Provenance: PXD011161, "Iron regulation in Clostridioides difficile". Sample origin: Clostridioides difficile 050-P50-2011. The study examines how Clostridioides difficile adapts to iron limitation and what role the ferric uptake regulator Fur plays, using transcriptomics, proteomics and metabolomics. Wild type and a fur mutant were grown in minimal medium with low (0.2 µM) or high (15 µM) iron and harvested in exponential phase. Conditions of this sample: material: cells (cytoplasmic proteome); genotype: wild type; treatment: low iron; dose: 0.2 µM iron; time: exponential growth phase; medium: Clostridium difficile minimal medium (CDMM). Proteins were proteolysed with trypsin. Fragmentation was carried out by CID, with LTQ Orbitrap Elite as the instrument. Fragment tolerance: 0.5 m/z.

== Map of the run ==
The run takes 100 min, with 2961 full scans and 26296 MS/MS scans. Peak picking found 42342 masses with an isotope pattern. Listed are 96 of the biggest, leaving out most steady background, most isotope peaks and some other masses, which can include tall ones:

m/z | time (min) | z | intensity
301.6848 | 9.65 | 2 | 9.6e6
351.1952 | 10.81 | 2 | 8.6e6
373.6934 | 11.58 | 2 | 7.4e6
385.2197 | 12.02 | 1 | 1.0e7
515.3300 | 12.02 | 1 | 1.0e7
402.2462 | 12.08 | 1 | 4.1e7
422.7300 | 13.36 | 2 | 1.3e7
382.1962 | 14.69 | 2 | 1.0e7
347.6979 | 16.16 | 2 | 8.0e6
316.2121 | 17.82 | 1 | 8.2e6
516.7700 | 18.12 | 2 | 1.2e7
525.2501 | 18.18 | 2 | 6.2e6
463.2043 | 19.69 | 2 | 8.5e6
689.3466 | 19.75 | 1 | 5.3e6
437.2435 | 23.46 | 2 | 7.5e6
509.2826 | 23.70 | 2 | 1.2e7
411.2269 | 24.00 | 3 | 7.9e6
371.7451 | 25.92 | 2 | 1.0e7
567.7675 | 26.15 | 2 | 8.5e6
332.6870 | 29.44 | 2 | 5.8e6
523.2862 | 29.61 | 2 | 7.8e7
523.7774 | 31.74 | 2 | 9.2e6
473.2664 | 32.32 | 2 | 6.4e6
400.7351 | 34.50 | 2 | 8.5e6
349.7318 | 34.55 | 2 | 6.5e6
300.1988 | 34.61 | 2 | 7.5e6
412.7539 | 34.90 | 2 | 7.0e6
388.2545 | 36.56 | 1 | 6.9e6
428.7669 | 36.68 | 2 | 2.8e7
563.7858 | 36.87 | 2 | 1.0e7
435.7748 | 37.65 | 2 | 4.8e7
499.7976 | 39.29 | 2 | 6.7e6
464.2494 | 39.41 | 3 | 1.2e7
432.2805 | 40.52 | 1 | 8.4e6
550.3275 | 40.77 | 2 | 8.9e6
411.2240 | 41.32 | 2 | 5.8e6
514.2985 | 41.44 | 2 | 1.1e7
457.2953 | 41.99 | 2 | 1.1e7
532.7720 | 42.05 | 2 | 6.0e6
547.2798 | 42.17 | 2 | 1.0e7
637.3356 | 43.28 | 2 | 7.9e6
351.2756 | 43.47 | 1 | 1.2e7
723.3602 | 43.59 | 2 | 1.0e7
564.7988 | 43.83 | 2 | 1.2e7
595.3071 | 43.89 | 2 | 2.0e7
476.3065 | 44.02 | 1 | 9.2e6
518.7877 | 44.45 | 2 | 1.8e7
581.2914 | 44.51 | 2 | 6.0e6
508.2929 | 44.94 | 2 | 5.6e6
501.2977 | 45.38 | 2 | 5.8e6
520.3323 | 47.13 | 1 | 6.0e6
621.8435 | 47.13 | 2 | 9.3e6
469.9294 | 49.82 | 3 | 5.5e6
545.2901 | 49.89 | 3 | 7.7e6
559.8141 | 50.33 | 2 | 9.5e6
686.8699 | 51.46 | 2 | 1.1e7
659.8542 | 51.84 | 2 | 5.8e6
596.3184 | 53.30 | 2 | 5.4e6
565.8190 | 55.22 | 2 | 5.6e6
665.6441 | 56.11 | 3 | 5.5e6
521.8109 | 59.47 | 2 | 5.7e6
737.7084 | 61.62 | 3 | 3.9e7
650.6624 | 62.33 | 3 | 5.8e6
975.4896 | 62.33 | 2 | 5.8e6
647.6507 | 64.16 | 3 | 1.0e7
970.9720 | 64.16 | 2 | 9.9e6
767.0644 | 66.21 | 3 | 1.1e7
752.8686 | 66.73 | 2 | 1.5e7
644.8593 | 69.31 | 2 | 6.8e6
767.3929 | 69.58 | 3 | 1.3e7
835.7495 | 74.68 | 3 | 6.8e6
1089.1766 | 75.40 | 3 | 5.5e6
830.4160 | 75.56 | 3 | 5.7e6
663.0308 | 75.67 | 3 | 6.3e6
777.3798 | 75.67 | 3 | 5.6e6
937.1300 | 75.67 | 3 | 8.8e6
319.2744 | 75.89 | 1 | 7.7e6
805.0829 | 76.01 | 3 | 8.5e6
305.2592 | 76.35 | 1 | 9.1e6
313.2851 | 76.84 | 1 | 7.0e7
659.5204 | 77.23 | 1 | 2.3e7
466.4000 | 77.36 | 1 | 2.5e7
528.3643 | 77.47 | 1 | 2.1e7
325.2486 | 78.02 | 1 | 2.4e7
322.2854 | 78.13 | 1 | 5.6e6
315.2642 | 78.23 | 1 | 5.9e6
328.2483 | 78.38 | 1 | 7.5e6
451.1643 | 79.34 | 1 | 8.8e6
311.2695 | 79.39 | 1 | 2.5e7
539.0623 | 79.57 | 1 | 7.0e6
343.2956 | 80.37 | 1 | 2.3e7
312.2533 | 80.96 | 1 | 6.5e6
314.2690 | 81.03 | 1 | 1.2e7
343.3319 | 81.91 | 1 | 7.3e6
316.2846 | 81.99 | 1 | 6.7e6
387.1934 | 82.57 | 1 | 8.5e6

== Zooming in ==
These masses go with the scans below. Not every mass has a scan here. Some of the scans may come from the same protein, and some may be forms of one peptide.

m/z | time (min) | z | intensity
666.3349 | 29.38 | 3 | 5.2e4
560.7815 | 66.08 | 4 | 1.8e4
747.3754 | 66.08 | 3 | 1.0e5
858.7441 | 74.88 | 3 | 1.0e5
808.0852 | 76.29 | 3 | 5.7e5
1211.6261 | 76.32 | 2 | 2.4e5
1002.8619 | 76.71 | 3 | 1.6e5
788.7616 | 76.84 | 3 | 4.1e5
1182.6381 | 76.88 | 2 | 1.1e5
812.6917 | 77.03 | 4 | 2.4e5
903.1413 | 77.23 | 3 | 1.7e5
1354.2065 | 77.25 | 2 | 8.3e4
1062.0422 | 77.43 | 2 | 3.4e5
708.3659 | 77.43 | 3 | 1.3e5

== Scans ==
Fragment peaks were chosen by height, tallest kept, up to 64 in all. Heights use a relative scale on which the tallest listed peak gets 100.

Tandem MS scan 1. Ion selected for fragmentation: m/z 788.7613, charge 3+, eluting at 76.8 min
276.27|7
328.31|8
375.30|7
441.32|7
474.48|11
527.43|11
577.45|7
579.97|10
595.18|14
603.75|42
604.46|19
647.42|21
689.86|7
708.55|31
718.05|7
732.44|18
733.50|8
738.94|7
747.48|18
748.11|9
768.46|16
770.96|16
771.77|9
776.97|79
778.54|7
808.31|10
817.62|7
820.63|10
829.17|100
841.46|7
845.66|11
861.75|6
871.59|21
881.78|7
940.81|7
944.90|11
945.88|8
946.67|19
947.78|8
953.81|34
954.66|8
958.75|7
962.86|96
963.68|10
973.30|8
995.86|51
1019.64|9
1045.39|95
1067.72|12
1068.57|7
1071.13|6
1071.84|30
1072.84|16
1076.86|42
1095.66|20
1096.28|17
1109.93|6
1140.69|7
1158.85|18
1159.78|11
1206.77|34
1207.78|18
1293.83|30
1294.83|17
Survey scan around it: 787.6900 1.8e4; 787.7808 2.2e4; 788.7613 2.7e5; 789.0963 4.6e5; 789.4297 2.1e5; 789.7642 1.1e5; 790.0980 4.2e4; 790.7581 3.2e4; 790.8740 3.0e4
Interpretation: IVDLPGIYSLSPYTLEEVVTR
Probability: 0.99
Identified fragments: 276.27 = y2, 328.31 = b3, 375.30 = y3, 441.32 = b4, 474.48 = y4, 527.43 = b10-18(2+), 577.45 = b6-18, 579.97 = b11(2+), 595.18 = y10-18(2+), 603.75 = y10(2+), 647.42 = y11(2+), 708.55 = b7, 732.44 = y6, 733.50 = y6 isotope, 747.48 = y13(2+), 808.31 = b15-18(2+), 829.17 = y14(2+), 845.66 = y7, 871.59 = b8, 881.78 = b16(2+), 946.67 = y8, 947.78 = y8 isotope, 953.81 = y17-18(2+), 958.75 = b9, 962.86 = y17(2+), 995.86 = b18(2+), 1045.39 = b19(2+), 1067.72 = y19-18(2+), 1071.84 = b10, 1072.84 = b10 isotope, 1076.86 = y19(2+), 1095.66 = b20(2+), 1140.69 = b11-18, 1158.85 = b11, 1159.78 = b11 isotope, 1206.77 = y10, 1207.78 = y10 isotope, 1293.83 = y11, 1294.83 = y11 isotope

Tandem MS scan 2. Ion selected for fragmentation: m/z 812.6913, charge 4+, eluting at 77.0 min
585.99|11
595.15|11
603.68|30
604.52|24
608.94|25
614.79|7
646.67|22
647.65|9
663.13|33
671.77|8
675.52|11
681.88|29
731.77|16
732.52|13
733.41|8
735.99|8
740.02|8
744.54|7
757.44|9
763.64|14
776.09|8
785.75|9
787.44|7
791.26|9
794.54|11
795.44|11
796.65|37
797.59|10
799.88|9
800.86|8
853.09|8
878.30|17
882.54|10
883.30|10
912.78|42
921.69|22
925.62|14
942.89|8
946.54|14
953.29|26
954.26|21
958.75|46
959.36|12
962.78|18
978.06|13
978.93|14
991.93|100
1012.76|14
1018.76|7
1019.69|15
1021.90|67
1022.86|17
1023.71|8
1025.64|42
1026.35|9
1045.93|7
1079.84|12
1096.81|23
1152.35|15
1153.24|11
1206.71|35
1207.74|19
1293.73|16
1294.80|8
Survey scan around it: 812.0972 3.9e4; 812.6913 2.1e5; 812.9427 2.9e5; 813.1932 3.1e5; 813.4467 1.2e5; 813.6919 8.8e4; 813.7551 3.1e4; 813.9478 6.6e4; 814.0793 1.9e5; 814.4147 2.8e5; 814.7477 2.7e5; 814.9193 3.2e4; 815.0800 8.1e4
Compared with scan 1, this peptide measures about 883.47 Da heavier. The peaks in common include scan 1's y8, y10, y11 and y17(2+). Shifted by that mass, divided by the ion's charge: that scan's b11(2+) to 1021.90 (b19(2+) here).
Interpretation: LKGNKDVEIVDLPGIYSLSPYTLEEVVTR
Probability: 0.99
Identified fragments: 603.68 = y5, 614.79 = b17(3+), 663.13 = b12(2+), 740.02 = b14(2+), 787.44 = b15-18(2+), 796.65 = b15(2+), 878.30 = b16(2+), 912.78 = b17-18(2+), 921.69 = b17(2+), 946.54 = y8, 958.75 = b26(3+), 962.78 = y17(2+), 978.06 = b18(2+) or y26-18(3+), 991.93 = b27(3+), 1021.90 = b19(2+), 1025.64 = b28(3+), 1045.93 = y28(3+), 1096.81 = b10, 1206.71 = y10, 1207.74 = y10 isotope, 1293.73 = y11, 1294.80 = y11 isotope

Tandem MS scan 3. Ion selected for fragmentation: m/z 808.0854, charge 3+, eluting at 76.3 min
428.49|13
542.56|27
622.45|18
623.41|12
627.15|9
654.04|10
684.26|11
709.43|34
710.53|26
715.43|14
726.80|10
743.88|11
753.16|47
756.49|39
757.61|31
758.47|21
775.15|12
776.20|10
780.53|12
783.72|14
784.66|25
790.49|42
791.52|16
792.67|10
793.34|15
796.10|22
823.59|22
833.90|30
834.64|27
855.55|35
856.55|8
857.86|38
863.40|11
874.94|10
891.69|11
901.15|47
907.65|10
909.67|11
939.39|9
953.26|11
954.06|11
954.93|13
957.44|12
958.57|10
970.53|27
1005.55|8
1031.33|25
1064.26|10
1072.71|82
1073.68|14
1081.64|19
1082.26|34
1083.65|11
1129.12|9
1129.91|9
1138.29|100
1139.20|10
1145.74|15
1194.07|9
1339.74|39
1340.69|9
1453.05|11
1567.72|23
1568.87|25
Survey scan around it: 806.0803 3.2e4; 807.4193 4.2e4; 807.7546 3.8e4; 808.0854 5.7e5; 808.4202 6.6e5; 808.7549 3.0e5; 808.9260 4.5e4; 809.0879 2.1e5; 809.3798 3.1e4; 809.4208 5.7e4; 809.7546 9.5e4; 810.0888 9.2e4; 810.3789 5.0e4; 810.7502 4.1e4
Interpretation: GNKDVEIVDLPGIYSLSPYTLE
Probability: 0.99
Identified fragments: 428.49 = b8(2+), 542.56 = b10(2+), 622.45 = y5, 709.43 = y6, 756.49 = b7, 855.55 = b8, 856.55 = b8 isotope, 857.86 = b16(2+), 901.15 = b17(2+), 909.67 = y8, 970.53 = b9, 1031.33 = b19(2+), 1072.71 = y9, 1073.68 = y9 isotope, 1081.64 = b20(2+), 1083.65 = b10, 1129.12 = b21-18(2+), 1138.29 = b21(2+), 1339.74 = y12, 1340.69 = y12 isotope, 1567.72 = y14, 1568.87 = y14 isotope

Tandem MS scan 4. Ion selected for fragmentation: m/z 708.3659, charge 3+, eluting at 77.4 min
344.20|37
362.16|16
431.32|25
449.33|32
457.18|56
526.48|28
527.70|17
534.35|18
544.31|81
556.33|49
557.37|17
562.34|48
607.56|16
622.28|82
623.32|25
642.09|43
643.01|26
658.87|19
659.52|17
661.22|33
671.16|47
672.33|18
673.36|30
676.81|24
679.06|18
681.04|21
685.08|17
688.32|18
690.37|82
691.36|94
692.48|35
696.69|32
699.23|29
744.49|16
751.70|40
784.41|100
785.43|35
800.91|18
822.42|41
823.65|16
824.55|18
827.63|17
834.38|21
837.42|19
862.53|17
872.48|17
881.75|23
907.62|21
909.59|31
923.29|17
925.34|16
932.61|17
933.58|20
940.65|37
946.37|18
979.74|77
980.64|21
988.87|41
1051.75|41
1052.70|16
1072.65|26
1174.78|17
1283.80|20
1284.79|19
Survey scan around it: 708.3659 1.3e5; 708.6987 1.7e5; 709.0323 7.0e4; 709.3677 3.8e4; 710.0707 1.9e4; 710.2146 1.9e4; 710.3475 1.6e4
Compared with scan 3, the neutral mass is about 299.16 Da lighter. Shared peaks include that scan's y5, y8 and y9. Shifted by that mass, divided by the ion's charge: that scan's b7 to 457.18 (b4 here), b8 to 556.33 (b5 here), b9 to 671.16 (b6 here), b10 to 784.41 (b7 here), b17(2+) to 751.70 (b14(2+) here).
Interpretation: DVEIVDLPGIYSLSPYTLE
Probability: 0.99
Identified fragments: 344.20 = b3, 362.16 = y3, 457.18 = b4, 526.48 = b10(2+), 556.33 = b5, 557.37 = b5 isotope, 622.28 = y5, 623.32 = y5 isotope, 671.16 = b6, 672.33 = b6 isotope, 751.70 = b14(2+), 784.41 = b7, 785.43 = b7 isotope, 822.42 = y7, 872.48 = b16-18(2+), 909.59 = y8, 979.74 = b18-18(2+), 988.87 = b18(2+), 1051.75 = b10, 1052.70 = b10 isotope, 1072.65 = y9

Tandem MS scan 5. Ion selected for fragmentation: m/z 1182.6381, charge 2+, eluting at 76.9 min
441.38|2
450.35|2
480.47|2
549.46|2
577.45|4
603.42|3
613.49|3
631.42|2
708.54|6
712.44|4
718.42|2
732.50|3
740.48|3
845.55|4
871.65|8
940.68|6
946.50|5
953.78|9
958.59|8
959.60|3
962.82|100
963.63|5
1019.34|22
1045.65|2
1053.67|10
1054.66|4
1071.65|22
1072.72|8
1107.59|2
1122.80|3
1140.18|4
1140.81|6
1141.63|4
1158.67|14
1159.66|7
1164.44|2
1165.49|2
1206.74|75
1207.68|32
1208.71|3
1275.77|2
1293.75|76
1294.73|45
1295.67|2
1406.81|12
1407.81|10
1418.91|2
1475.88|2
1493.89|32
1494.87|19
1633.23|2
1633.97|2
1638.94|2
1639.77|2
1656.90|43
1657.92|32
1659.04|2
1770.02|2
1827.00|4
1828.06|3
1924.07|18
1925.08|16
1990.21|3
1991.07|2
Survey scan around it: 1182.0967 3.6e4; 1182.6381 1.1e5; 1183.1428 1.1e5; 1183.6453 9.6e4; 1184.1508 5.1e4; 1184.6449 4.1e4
The same neutral mass as scan 1, in a different charge state and at about the same time. The peaks in common include scan 1's b10, b11, y6, y7, y8, y10, y11 and y17(2+).
Interpretation: IVDLPGIYSLSPYTLEEVVTR
Probability: 0.99
Identified fragments: 441.38 = b4, 577.45 = b6-18, 603.42 = y5, 708.54 = b7, 732.50 = y6, 845.55 = y7, 871.65 = b8, 940.68 = b9-18, 946.50 = y8, 953.78 = y17-18(2+), 958.59 = b9, 959.60 = b9 isotope, 962.82 = y17(2+), 1019.34 = y18(2+), 1053.67 = b10-18, 1071.65 = b10, 1072.72 = b10 isotope, 1140.81 = b11-18, 1141.63 = b11-18 isotope, 1158.67 = b11, 1159.66 = b11 isotope, 1206.74 = y10, 1207.68 = y10 isotope, 1275.77 = y11-18, 1293.75 = y11, 1294.73 = y11 isotope, 1406.81 = y12, 1407.81 = y12 isotope, 1418.91 = b13, 1475.88 = y13-18, 1493.89 = y13, 1494.87 = y13 isotope, 1638.94 = y14-18, 1639.77 = y14-18 isotope, 1656.90 = y14, 1657.92 = y14 isotope, 1770.02 = y15, 1827.00 = y16, 1828.06 = y16 isotope, 1924.07 = y17, 1925.08 = y17 isotope, 1990.21 = b18, 1991.07 = b18 isotope

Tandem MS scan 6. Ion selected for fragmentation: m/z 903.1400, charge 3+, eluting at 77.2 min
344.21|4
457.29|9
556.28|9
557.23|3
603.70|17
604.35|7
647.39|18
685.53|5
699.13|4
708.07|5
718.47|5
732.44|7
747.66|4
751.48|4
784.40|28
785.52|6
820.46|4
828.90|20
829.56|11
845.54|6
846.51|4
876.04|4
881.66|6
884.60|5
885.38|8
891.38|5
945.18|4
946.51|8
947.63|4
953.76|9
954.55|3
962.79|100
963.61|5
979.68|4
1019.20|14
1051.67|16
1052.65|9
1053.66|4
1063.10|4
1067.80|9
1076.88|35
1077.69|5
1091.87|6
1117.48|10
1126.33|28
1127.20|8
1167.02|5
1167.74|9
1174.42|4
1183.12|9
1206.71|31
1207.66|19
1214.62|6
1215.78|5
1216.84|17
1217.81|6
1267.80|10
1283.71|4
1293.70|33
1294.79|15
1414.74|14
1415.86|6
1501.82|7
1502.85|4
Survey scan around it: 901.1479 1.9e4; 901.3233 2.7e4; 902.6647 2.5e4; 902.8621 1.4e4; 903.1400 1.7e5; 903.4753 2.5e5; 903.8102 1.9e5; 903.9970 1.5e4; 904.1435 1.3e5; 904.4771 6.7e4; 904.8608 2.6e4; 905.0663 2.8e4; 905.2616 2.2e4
Against scan 1, this peptide measures about 343.14 Da heavier. Shared peaks include that scan's y8, y10, y11, y11(2+), y13(2+), y14(2+), y17(2+) and y19(2+). Moved by the same mass: that scan's b4 to 784.40 (b7 here), b7 to 1051.67 (b10 here), b8 to 1214.62 (b11 here), b10 to 1414.74 (b13 here), b11 to 1501.82 (b14 here).
Interpretation: DVEIVDLPGIYSLSPYTLEEVVTR
Probability: 0.99
Identified fragments: 344.21 = b3, 457.29 = b4, 556.28 = b5, 557.23 = b5 isotope, 647.39 = y11(2+), 708.07 = b13(2+), 732.44 = y6, 747.66 = y13(2+), 751.48 = b14(2+), 784.40 = b7, 785.52 = b7 isotope, 828.90 = y14(2+), 845.54 = y7, 846.51 = y7 isotope, 946.51 = y8, 947.63 = y8 isotope, 953.76 = y17-18(2+), 962.79 = y17(2+), 979.68 = b18-18(2+), 1019.20 = y18(2+), 1051.67 = b10, 1052.65 = b10 isotope, 1067.80 = y19-18(2+), 1076.88 = y19(2+), 1117.48 = b20(2+) or y20-18(2+), 1126.33 = y20(2+), 1183.12 = y21(2+), 1206.71 = y10, 1207.66 = y10 isotope, 1214.62 = b11, 1215.78 = b11 isotope, 1216.84 = b22(2+), 1283.71 = b12-18, 1293.70 = y11, 1294.79 = y11 isotope, 1414.74 = b13, 1415.86 = b13 isotope, 1501.82 = b14, 1502.85 = b14 isotope

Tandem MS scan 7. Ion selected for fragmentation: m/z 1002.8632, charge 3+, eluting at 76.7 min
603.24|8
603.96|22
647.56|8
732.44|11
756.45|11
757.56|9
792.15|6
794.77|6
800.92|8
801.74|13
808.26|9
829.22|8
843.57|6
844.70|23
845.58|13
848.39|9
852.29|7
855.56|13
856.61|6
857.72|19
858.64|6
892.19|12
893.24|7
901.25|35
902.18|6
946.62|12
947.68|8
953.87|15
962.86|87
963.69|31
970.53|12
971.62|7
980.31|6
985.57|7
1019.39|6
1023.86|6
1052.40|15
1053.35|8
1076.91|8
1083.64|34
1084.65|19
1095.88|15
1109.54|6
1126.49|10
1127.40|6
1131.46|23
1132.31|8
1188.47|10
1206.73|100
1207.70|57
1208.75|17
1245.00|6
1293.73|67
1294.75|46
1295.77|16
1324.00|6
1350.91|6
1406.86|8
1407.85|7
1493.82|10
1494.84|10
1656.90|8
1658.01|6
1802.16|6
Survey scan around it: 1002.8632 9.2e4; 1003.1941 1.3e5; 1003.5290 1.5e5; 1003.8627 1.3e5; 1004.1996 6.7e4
Relative to scan 2, this peptide measures about 241.17 Da lighter. Shared peaks include scan 2's y8, y10, y11 and y17(2+). Moved by the same mass, divided by the ion's charge: that scan's b10 to 855.56 (b8 here), b17(2+) to 800.92 (b15(2+) here), b19(2+) to 901.25 (b17(2+) here).
Interpretation: GNKDVEIVDLPGIYSLSPYTLEEVVTR
Probability: 0.99
Identified fragments: 603.96 = y10(2+), 647.56 = y11(2+), 732.44 = y6, 756.45 = b7, 792.15 = b15-18(2+), 800.92 = b15(2+), 829.22 = y14(2+), 845.58 = y7, 855.56 = b8, 856.61 = b8 isotope, 857.72 = b16(2+), 892.19 = b17-18(2+), 901.25 = b17(2+), 946.62 = y8, 947.68 = y8 isotope, 962.86 = y17(2+), 970.53 = b9, 971.62 = b9 isotope, 1019.39 = y18(2+), 1076.91 = y19(2+), 1083.64 = b10, 1084.65 = b10 isotope, 1109.54 = y9, 1126.49 = y20(2+), 1206.73 = y10, 1207.70 = y10 isotope, 1293.73 = y11, 1294.75 = y11 isotope, 1350.91 = b13, 1406.86 = y12, 1493.82 = y13, 1494.84 = y13 isotope, 1656.90 = y14, 1658.01 = y14 isotope

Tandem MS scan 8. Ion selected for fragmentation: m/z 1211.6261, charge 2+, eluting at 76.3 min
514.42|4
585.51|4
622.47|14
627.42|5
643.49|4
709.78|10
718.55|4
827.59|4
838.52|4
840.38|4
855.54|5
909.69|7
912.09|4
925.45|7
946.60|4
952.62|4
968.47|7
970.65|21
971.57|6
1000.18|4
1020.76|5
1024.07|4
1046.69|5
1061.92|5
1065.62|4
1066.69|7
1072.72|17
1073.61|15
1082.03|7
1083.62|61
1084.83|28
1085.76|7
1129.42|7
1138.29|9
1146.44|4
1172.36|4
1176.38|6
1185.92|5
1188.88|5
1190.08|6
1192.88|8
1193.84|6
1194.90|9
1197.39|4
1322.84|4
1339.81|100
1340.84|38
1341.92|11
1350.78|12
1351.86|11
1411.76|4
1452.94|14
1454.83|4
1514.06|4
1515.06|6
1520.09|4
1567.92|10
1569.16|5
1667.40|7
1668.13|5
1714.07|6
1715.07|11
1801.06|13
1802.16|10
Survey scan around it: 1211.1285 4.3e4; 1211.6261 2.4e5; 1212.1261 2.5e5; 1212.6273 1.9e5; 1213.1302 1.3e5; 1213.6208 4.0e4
Same neutral mass as scan 3, at another charge and at about the same time. Shared peaks include that scan's b9, b10, b21(2+), y5, y8, y9, y12 and y14.
Interpretation: GNKDVEIVDLPGIYSLSPYTLE
Probability: 0.99
Identified fragments: 514.42 = b5, 622.47 = y5, 643.49 = b6, 827.59 = a8, 838.52 = b8-17, 855.54 = b8, 909.69 = y8, 952.62 = b9-18, 970.65 = b9, 971.57 = b9 isotope, 1065.62 = b10-18, 1066.69 = b10-17, 1072.72 = y9, 1073.61 = y9 isotope, 1083.62 = b10, 1138.29 = b21(2+), 1339.81 = y12, 1340.84 = y12 isotope, 1350.78 = b13, 1351.86 = b13 isotope, 1452.94 = y13, 1514.06 = b14, 1567.92 = y14, 1714.07 = b16, 1801.06 = b17, 1802.16 = b17 isotope

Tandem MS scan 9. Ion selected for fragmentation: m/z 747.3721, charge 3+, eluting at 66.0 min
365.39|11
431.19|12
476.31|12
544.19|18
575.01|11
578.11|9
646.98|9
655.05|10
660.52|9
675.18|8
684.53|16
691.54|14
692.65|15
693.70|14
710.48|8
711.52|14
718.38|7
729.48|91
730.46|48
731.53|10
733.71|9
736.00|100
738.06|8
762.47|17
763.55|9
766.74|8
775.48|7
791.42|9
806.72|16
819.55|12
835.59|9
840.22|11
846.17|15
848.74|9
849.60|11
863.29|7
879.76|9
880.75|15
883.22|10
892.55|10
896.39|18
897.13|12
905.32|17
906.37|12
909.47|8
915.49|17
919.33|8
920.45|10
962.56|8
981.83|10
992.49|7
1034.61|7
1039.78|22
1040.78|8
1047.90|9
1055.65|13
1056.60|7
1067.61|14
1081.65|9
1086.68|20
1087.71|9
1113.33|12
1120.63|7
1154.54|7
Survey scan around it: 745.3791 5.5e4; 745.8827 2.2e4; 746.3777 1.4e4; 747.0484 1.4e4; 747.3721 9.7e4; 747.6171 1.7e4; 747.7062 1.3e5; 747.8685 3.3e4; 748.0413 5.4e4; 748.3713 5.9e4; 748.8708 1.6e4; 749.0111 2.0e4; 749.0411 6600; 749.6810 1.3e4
Interpretation: FNGLTGSSQYVGNWPGVTVEK
Probability: 0.85
Identified fragments: 365.39 = y7(2+), 476.31 = y4, 544.19 = y10(2+), 578.11 = b11(2+), 675.18 = y12(2+), 711.52 = y7-18, 729.48 = y7, 730.46 = y7 isotope, 883.22 = b17(2+), 892.55 = b9, 905.32 = y17(2+), 915.49 = y8, 1047.90 = b20(2+), 1055.65 = b10, 1056.60 = b10 isotope, 1086.68 = y10, 1087.71 = y10 isotope, 1154.54 = b11

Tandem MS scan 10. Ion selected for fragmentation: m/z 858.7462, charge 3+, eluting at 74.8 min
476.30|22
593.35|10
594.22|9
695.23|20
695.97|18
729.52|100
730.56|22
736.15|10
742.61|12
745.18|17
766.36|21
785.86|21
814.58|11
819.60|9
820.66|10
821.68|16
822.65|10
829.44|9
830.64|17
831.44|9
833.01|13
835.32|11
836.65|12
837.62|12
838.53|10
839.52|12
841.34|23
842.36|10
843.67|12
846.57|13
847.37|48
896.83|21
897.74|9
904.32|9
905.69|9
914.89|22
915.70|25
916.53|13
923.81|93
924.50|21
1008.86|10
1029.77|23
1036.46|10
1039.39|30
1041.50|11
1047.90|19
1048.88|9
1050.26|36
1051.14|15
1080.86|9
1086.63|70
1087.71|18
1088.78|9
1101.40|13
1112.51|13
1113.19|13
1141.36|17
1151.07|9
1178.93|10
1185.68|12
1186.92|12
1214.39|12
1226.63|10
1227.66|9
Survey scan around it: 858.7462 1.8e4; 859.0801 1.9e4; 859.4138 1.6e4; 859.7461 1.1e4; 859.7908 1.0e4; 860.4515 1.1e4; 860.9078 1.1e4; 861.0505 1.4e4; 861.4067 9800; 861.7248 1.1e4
Relative to scan 9, this peptide measures about 334.12 Da heavier. Shared peaks include that scan's y4, y7, y8 and y10. Moved by the same mass, divided by the ion's charge: scan 9's b9 to 1226.63 (b12 here), b11(2+) to 745.18 (b14(2+) here), b17(2+) to 1050.26 (b20(2+) here).
Interpretation: TTMFN[+0.9840]GLTGSSQYVGNWPGVTVEK
Probability: 0.80
Identified fragments: 476.30 = y4, 729.52 = y7, 730.56 = y7 isotope, 745.18 = b14(2+), 766.36 = b7, 830.64 = b16(2+), 839.52 = a8, 915.70 = y8, 916.53 = y8 isotope, 923.81 = b17(2+), 924.50 = b9, 1050.26 = b20(2+), 1086.63 = y10, 1087.71 = y10 isotope, 1185.68 = y11, 1226.63 = b12, 1227.66 = b12 isotope

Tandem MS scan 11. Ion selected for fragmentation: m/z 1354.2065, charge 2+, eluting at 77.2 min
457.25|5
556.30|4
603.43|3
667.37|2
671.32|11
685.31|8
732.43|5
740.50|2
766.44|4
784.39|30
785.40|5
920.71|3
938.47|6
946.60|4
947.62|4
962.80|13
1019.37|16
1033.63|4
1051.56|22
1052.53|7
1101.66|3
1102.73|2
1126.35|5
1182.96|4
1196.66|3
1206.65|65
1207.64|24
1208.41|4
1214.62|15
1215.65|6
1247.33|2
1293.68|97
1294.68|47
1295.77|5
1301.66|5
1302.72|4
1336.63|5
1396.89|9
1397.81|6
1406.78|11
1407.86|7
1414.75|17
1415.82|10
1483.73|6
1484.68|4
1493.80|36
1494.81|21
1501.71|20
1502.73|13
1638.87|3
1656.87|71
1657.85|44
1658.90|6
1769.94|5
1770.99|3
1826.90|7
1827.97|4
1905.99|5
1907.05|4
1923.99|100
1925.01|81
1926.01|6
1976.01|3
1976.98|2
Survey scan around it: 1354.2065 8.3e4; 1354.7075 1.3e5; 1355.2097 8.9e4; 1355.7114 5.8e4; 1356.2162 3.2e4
The same neutral mass as scan 6, in a different charge state and at about the same time. Recurring here: that scan's b13, b14, y6, y8, y10, y11, y17(2+) and y18(2+).
Interpretation: DVEIVDLPGIYSLSPYTLEEVVTR
Probability: 0.99
Identified fragments: 556.30 = b5, 603.43 = y5, 671.32 = b6, 732.43 = y6, 766.44 = b7-18, 784.39 = b7, 785.40 = b7 isotope, 938.47 = b9, 946.60 = y8, 962.80 = y17(2+), 1019.37 = y18(2+), 1033.63 = b10-18, 1051.56 = b10, 1052.53 = b10 isotope, 1196.66 = b11-18, 1206.65 = y10, 1207.64 = y10 isotope, 1214.62 = b11, 1215.65 = b11 isotope, 1247.33 = y22(2+), 1293.68 = y11, 1294.68 = y11 isotope, 1301.66 = b12, 1302.72 = b12 isotope, 1406.78 = y12, 1407.86 = y12 isotope, 1414.75 = b13, 1415.82 = b13 isotope, 1483.73 = b14-18, 1484.68 = b14-18 isotope, 1493.80 = y13, 1494.81 = y13 isotope, 1501.71 = b14, 1502.73 = b14 isotope, 1638.87 = y14-18, 1656.87 = y14, 1657.85 = y14 isotope, 1769.94 = y15, 1770.99 = y15 isotope, 1826.90 = y16, 1827.97 = y16 isotope, 1905.99 = y17-18, 1923.99 = y17, 1925.01 = y17 isotope, 1976.01 = b18, 1976.98 = b18 isotope

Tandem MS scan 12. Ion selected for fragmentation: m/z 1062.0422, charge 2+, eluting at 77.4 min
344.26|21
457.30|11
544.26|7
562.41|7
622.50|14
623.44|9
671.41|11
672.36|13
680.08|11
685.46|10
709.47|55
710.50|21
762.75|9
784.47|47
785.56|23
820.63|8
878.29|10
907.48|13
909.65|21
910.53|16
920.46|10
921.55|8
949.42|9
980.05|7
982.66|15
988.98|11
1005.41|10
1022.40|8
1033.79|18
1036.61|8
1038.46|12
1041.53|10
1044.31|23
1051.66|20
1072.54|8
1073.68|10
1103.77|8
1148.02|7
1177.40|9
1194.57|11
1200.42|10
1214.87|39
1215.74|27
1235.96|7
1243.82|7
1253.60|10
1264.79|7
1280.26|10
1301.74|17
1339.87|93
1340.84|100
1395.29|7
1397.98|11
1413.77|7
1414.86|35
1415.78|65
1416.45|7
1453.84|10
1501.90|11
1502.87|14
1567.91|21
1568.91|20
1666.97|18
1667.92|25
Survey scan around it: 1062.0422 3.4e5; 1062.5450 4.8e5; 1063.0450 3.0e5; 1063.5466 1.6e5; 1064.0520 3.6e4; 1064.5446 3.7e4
The same neutral mass as scan 4, in a different charge state and at about the same time. The peaks in common include scan 4's b3, b4, b6, b7, b10, y5, y8 and y9.
Interpretation: DVEIVDLPGIYSLSPYTLE
Probability: 0.99
Identified fragments: 344.26 = b3, 457.30 = b4, 622.50 = y5, 671.41 = b6, 709.47 = y6, 710.50 = y6 isotope, 784.47 = b7, 785.56 = b7 isotope, 909.65 = y8, 1051.66 = b10, 1072.54 = y9, 1214.87 = b11, 1215.74 = b11 isotope, 1301.74 = b12, 1339.87 = y12, 1414.86 = b13, 1501.90 = b14, 1567.91 = y14, 1568.91 = y14 isotope, 1666.97 = y15

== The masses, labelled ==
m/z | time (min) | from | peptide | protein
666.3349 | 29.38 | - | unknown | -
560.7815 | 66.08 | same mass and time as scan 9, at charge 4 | FNGLTGSSQYVGNWPGVTVEK | feoB1
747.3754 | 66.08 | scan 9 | FNGLTGSSQYVGNWPGVTVEK | feoB1
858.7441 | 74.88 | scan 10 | TTMFN[+0.9840]GLTGSSQYVGNWPGVTVEK (uncertain) | feoB1, if the peptide is right
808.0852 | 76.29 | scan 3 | GNKDVEIVDLPGIYSLSPYTLE | feoB1
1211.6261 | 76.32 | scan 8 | GNKDVEIVDLPGIYSLSPYTLE | feoB1
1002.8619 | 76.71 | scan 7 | GNKDVEIVDLPGIYSLSPYTLEEVVTR | feoB1
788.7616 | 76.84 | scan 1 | IVDLPGIYSLSPYTLEEVVTR | feoB1
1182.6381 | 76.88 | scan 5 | IVDLPGIYSLSPYTLEEVVTR | feoB1
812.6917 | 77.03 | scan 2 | LKGNKDVEIVDLPGIYSLSPYTLEEVVTR | feoB1
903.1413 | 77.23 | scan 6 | DVEIVDLPGIYSLSPYTLEEVVTR | feoB1
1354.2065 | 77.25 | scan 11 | DVEIVDLPGIYSLSPYTLEEVVTR | feoB1
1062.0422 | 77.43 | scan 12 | DVEIVDLPGIYSLSPYTLE | feoB1
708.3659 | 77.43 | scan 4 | DVEIVDLPGIYSLSPYTLE | feoB1

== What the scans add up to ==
- Scans 1, 2, 3, 4, 5, 6, 7, 8, 9, 11 and 12: 7 peptides of Ferrous iron transport protein B (feoB1, Q18BZ8). These scans cover residues 19-39 and 44-72 of its 718 residues. Scan 10 may belong here too.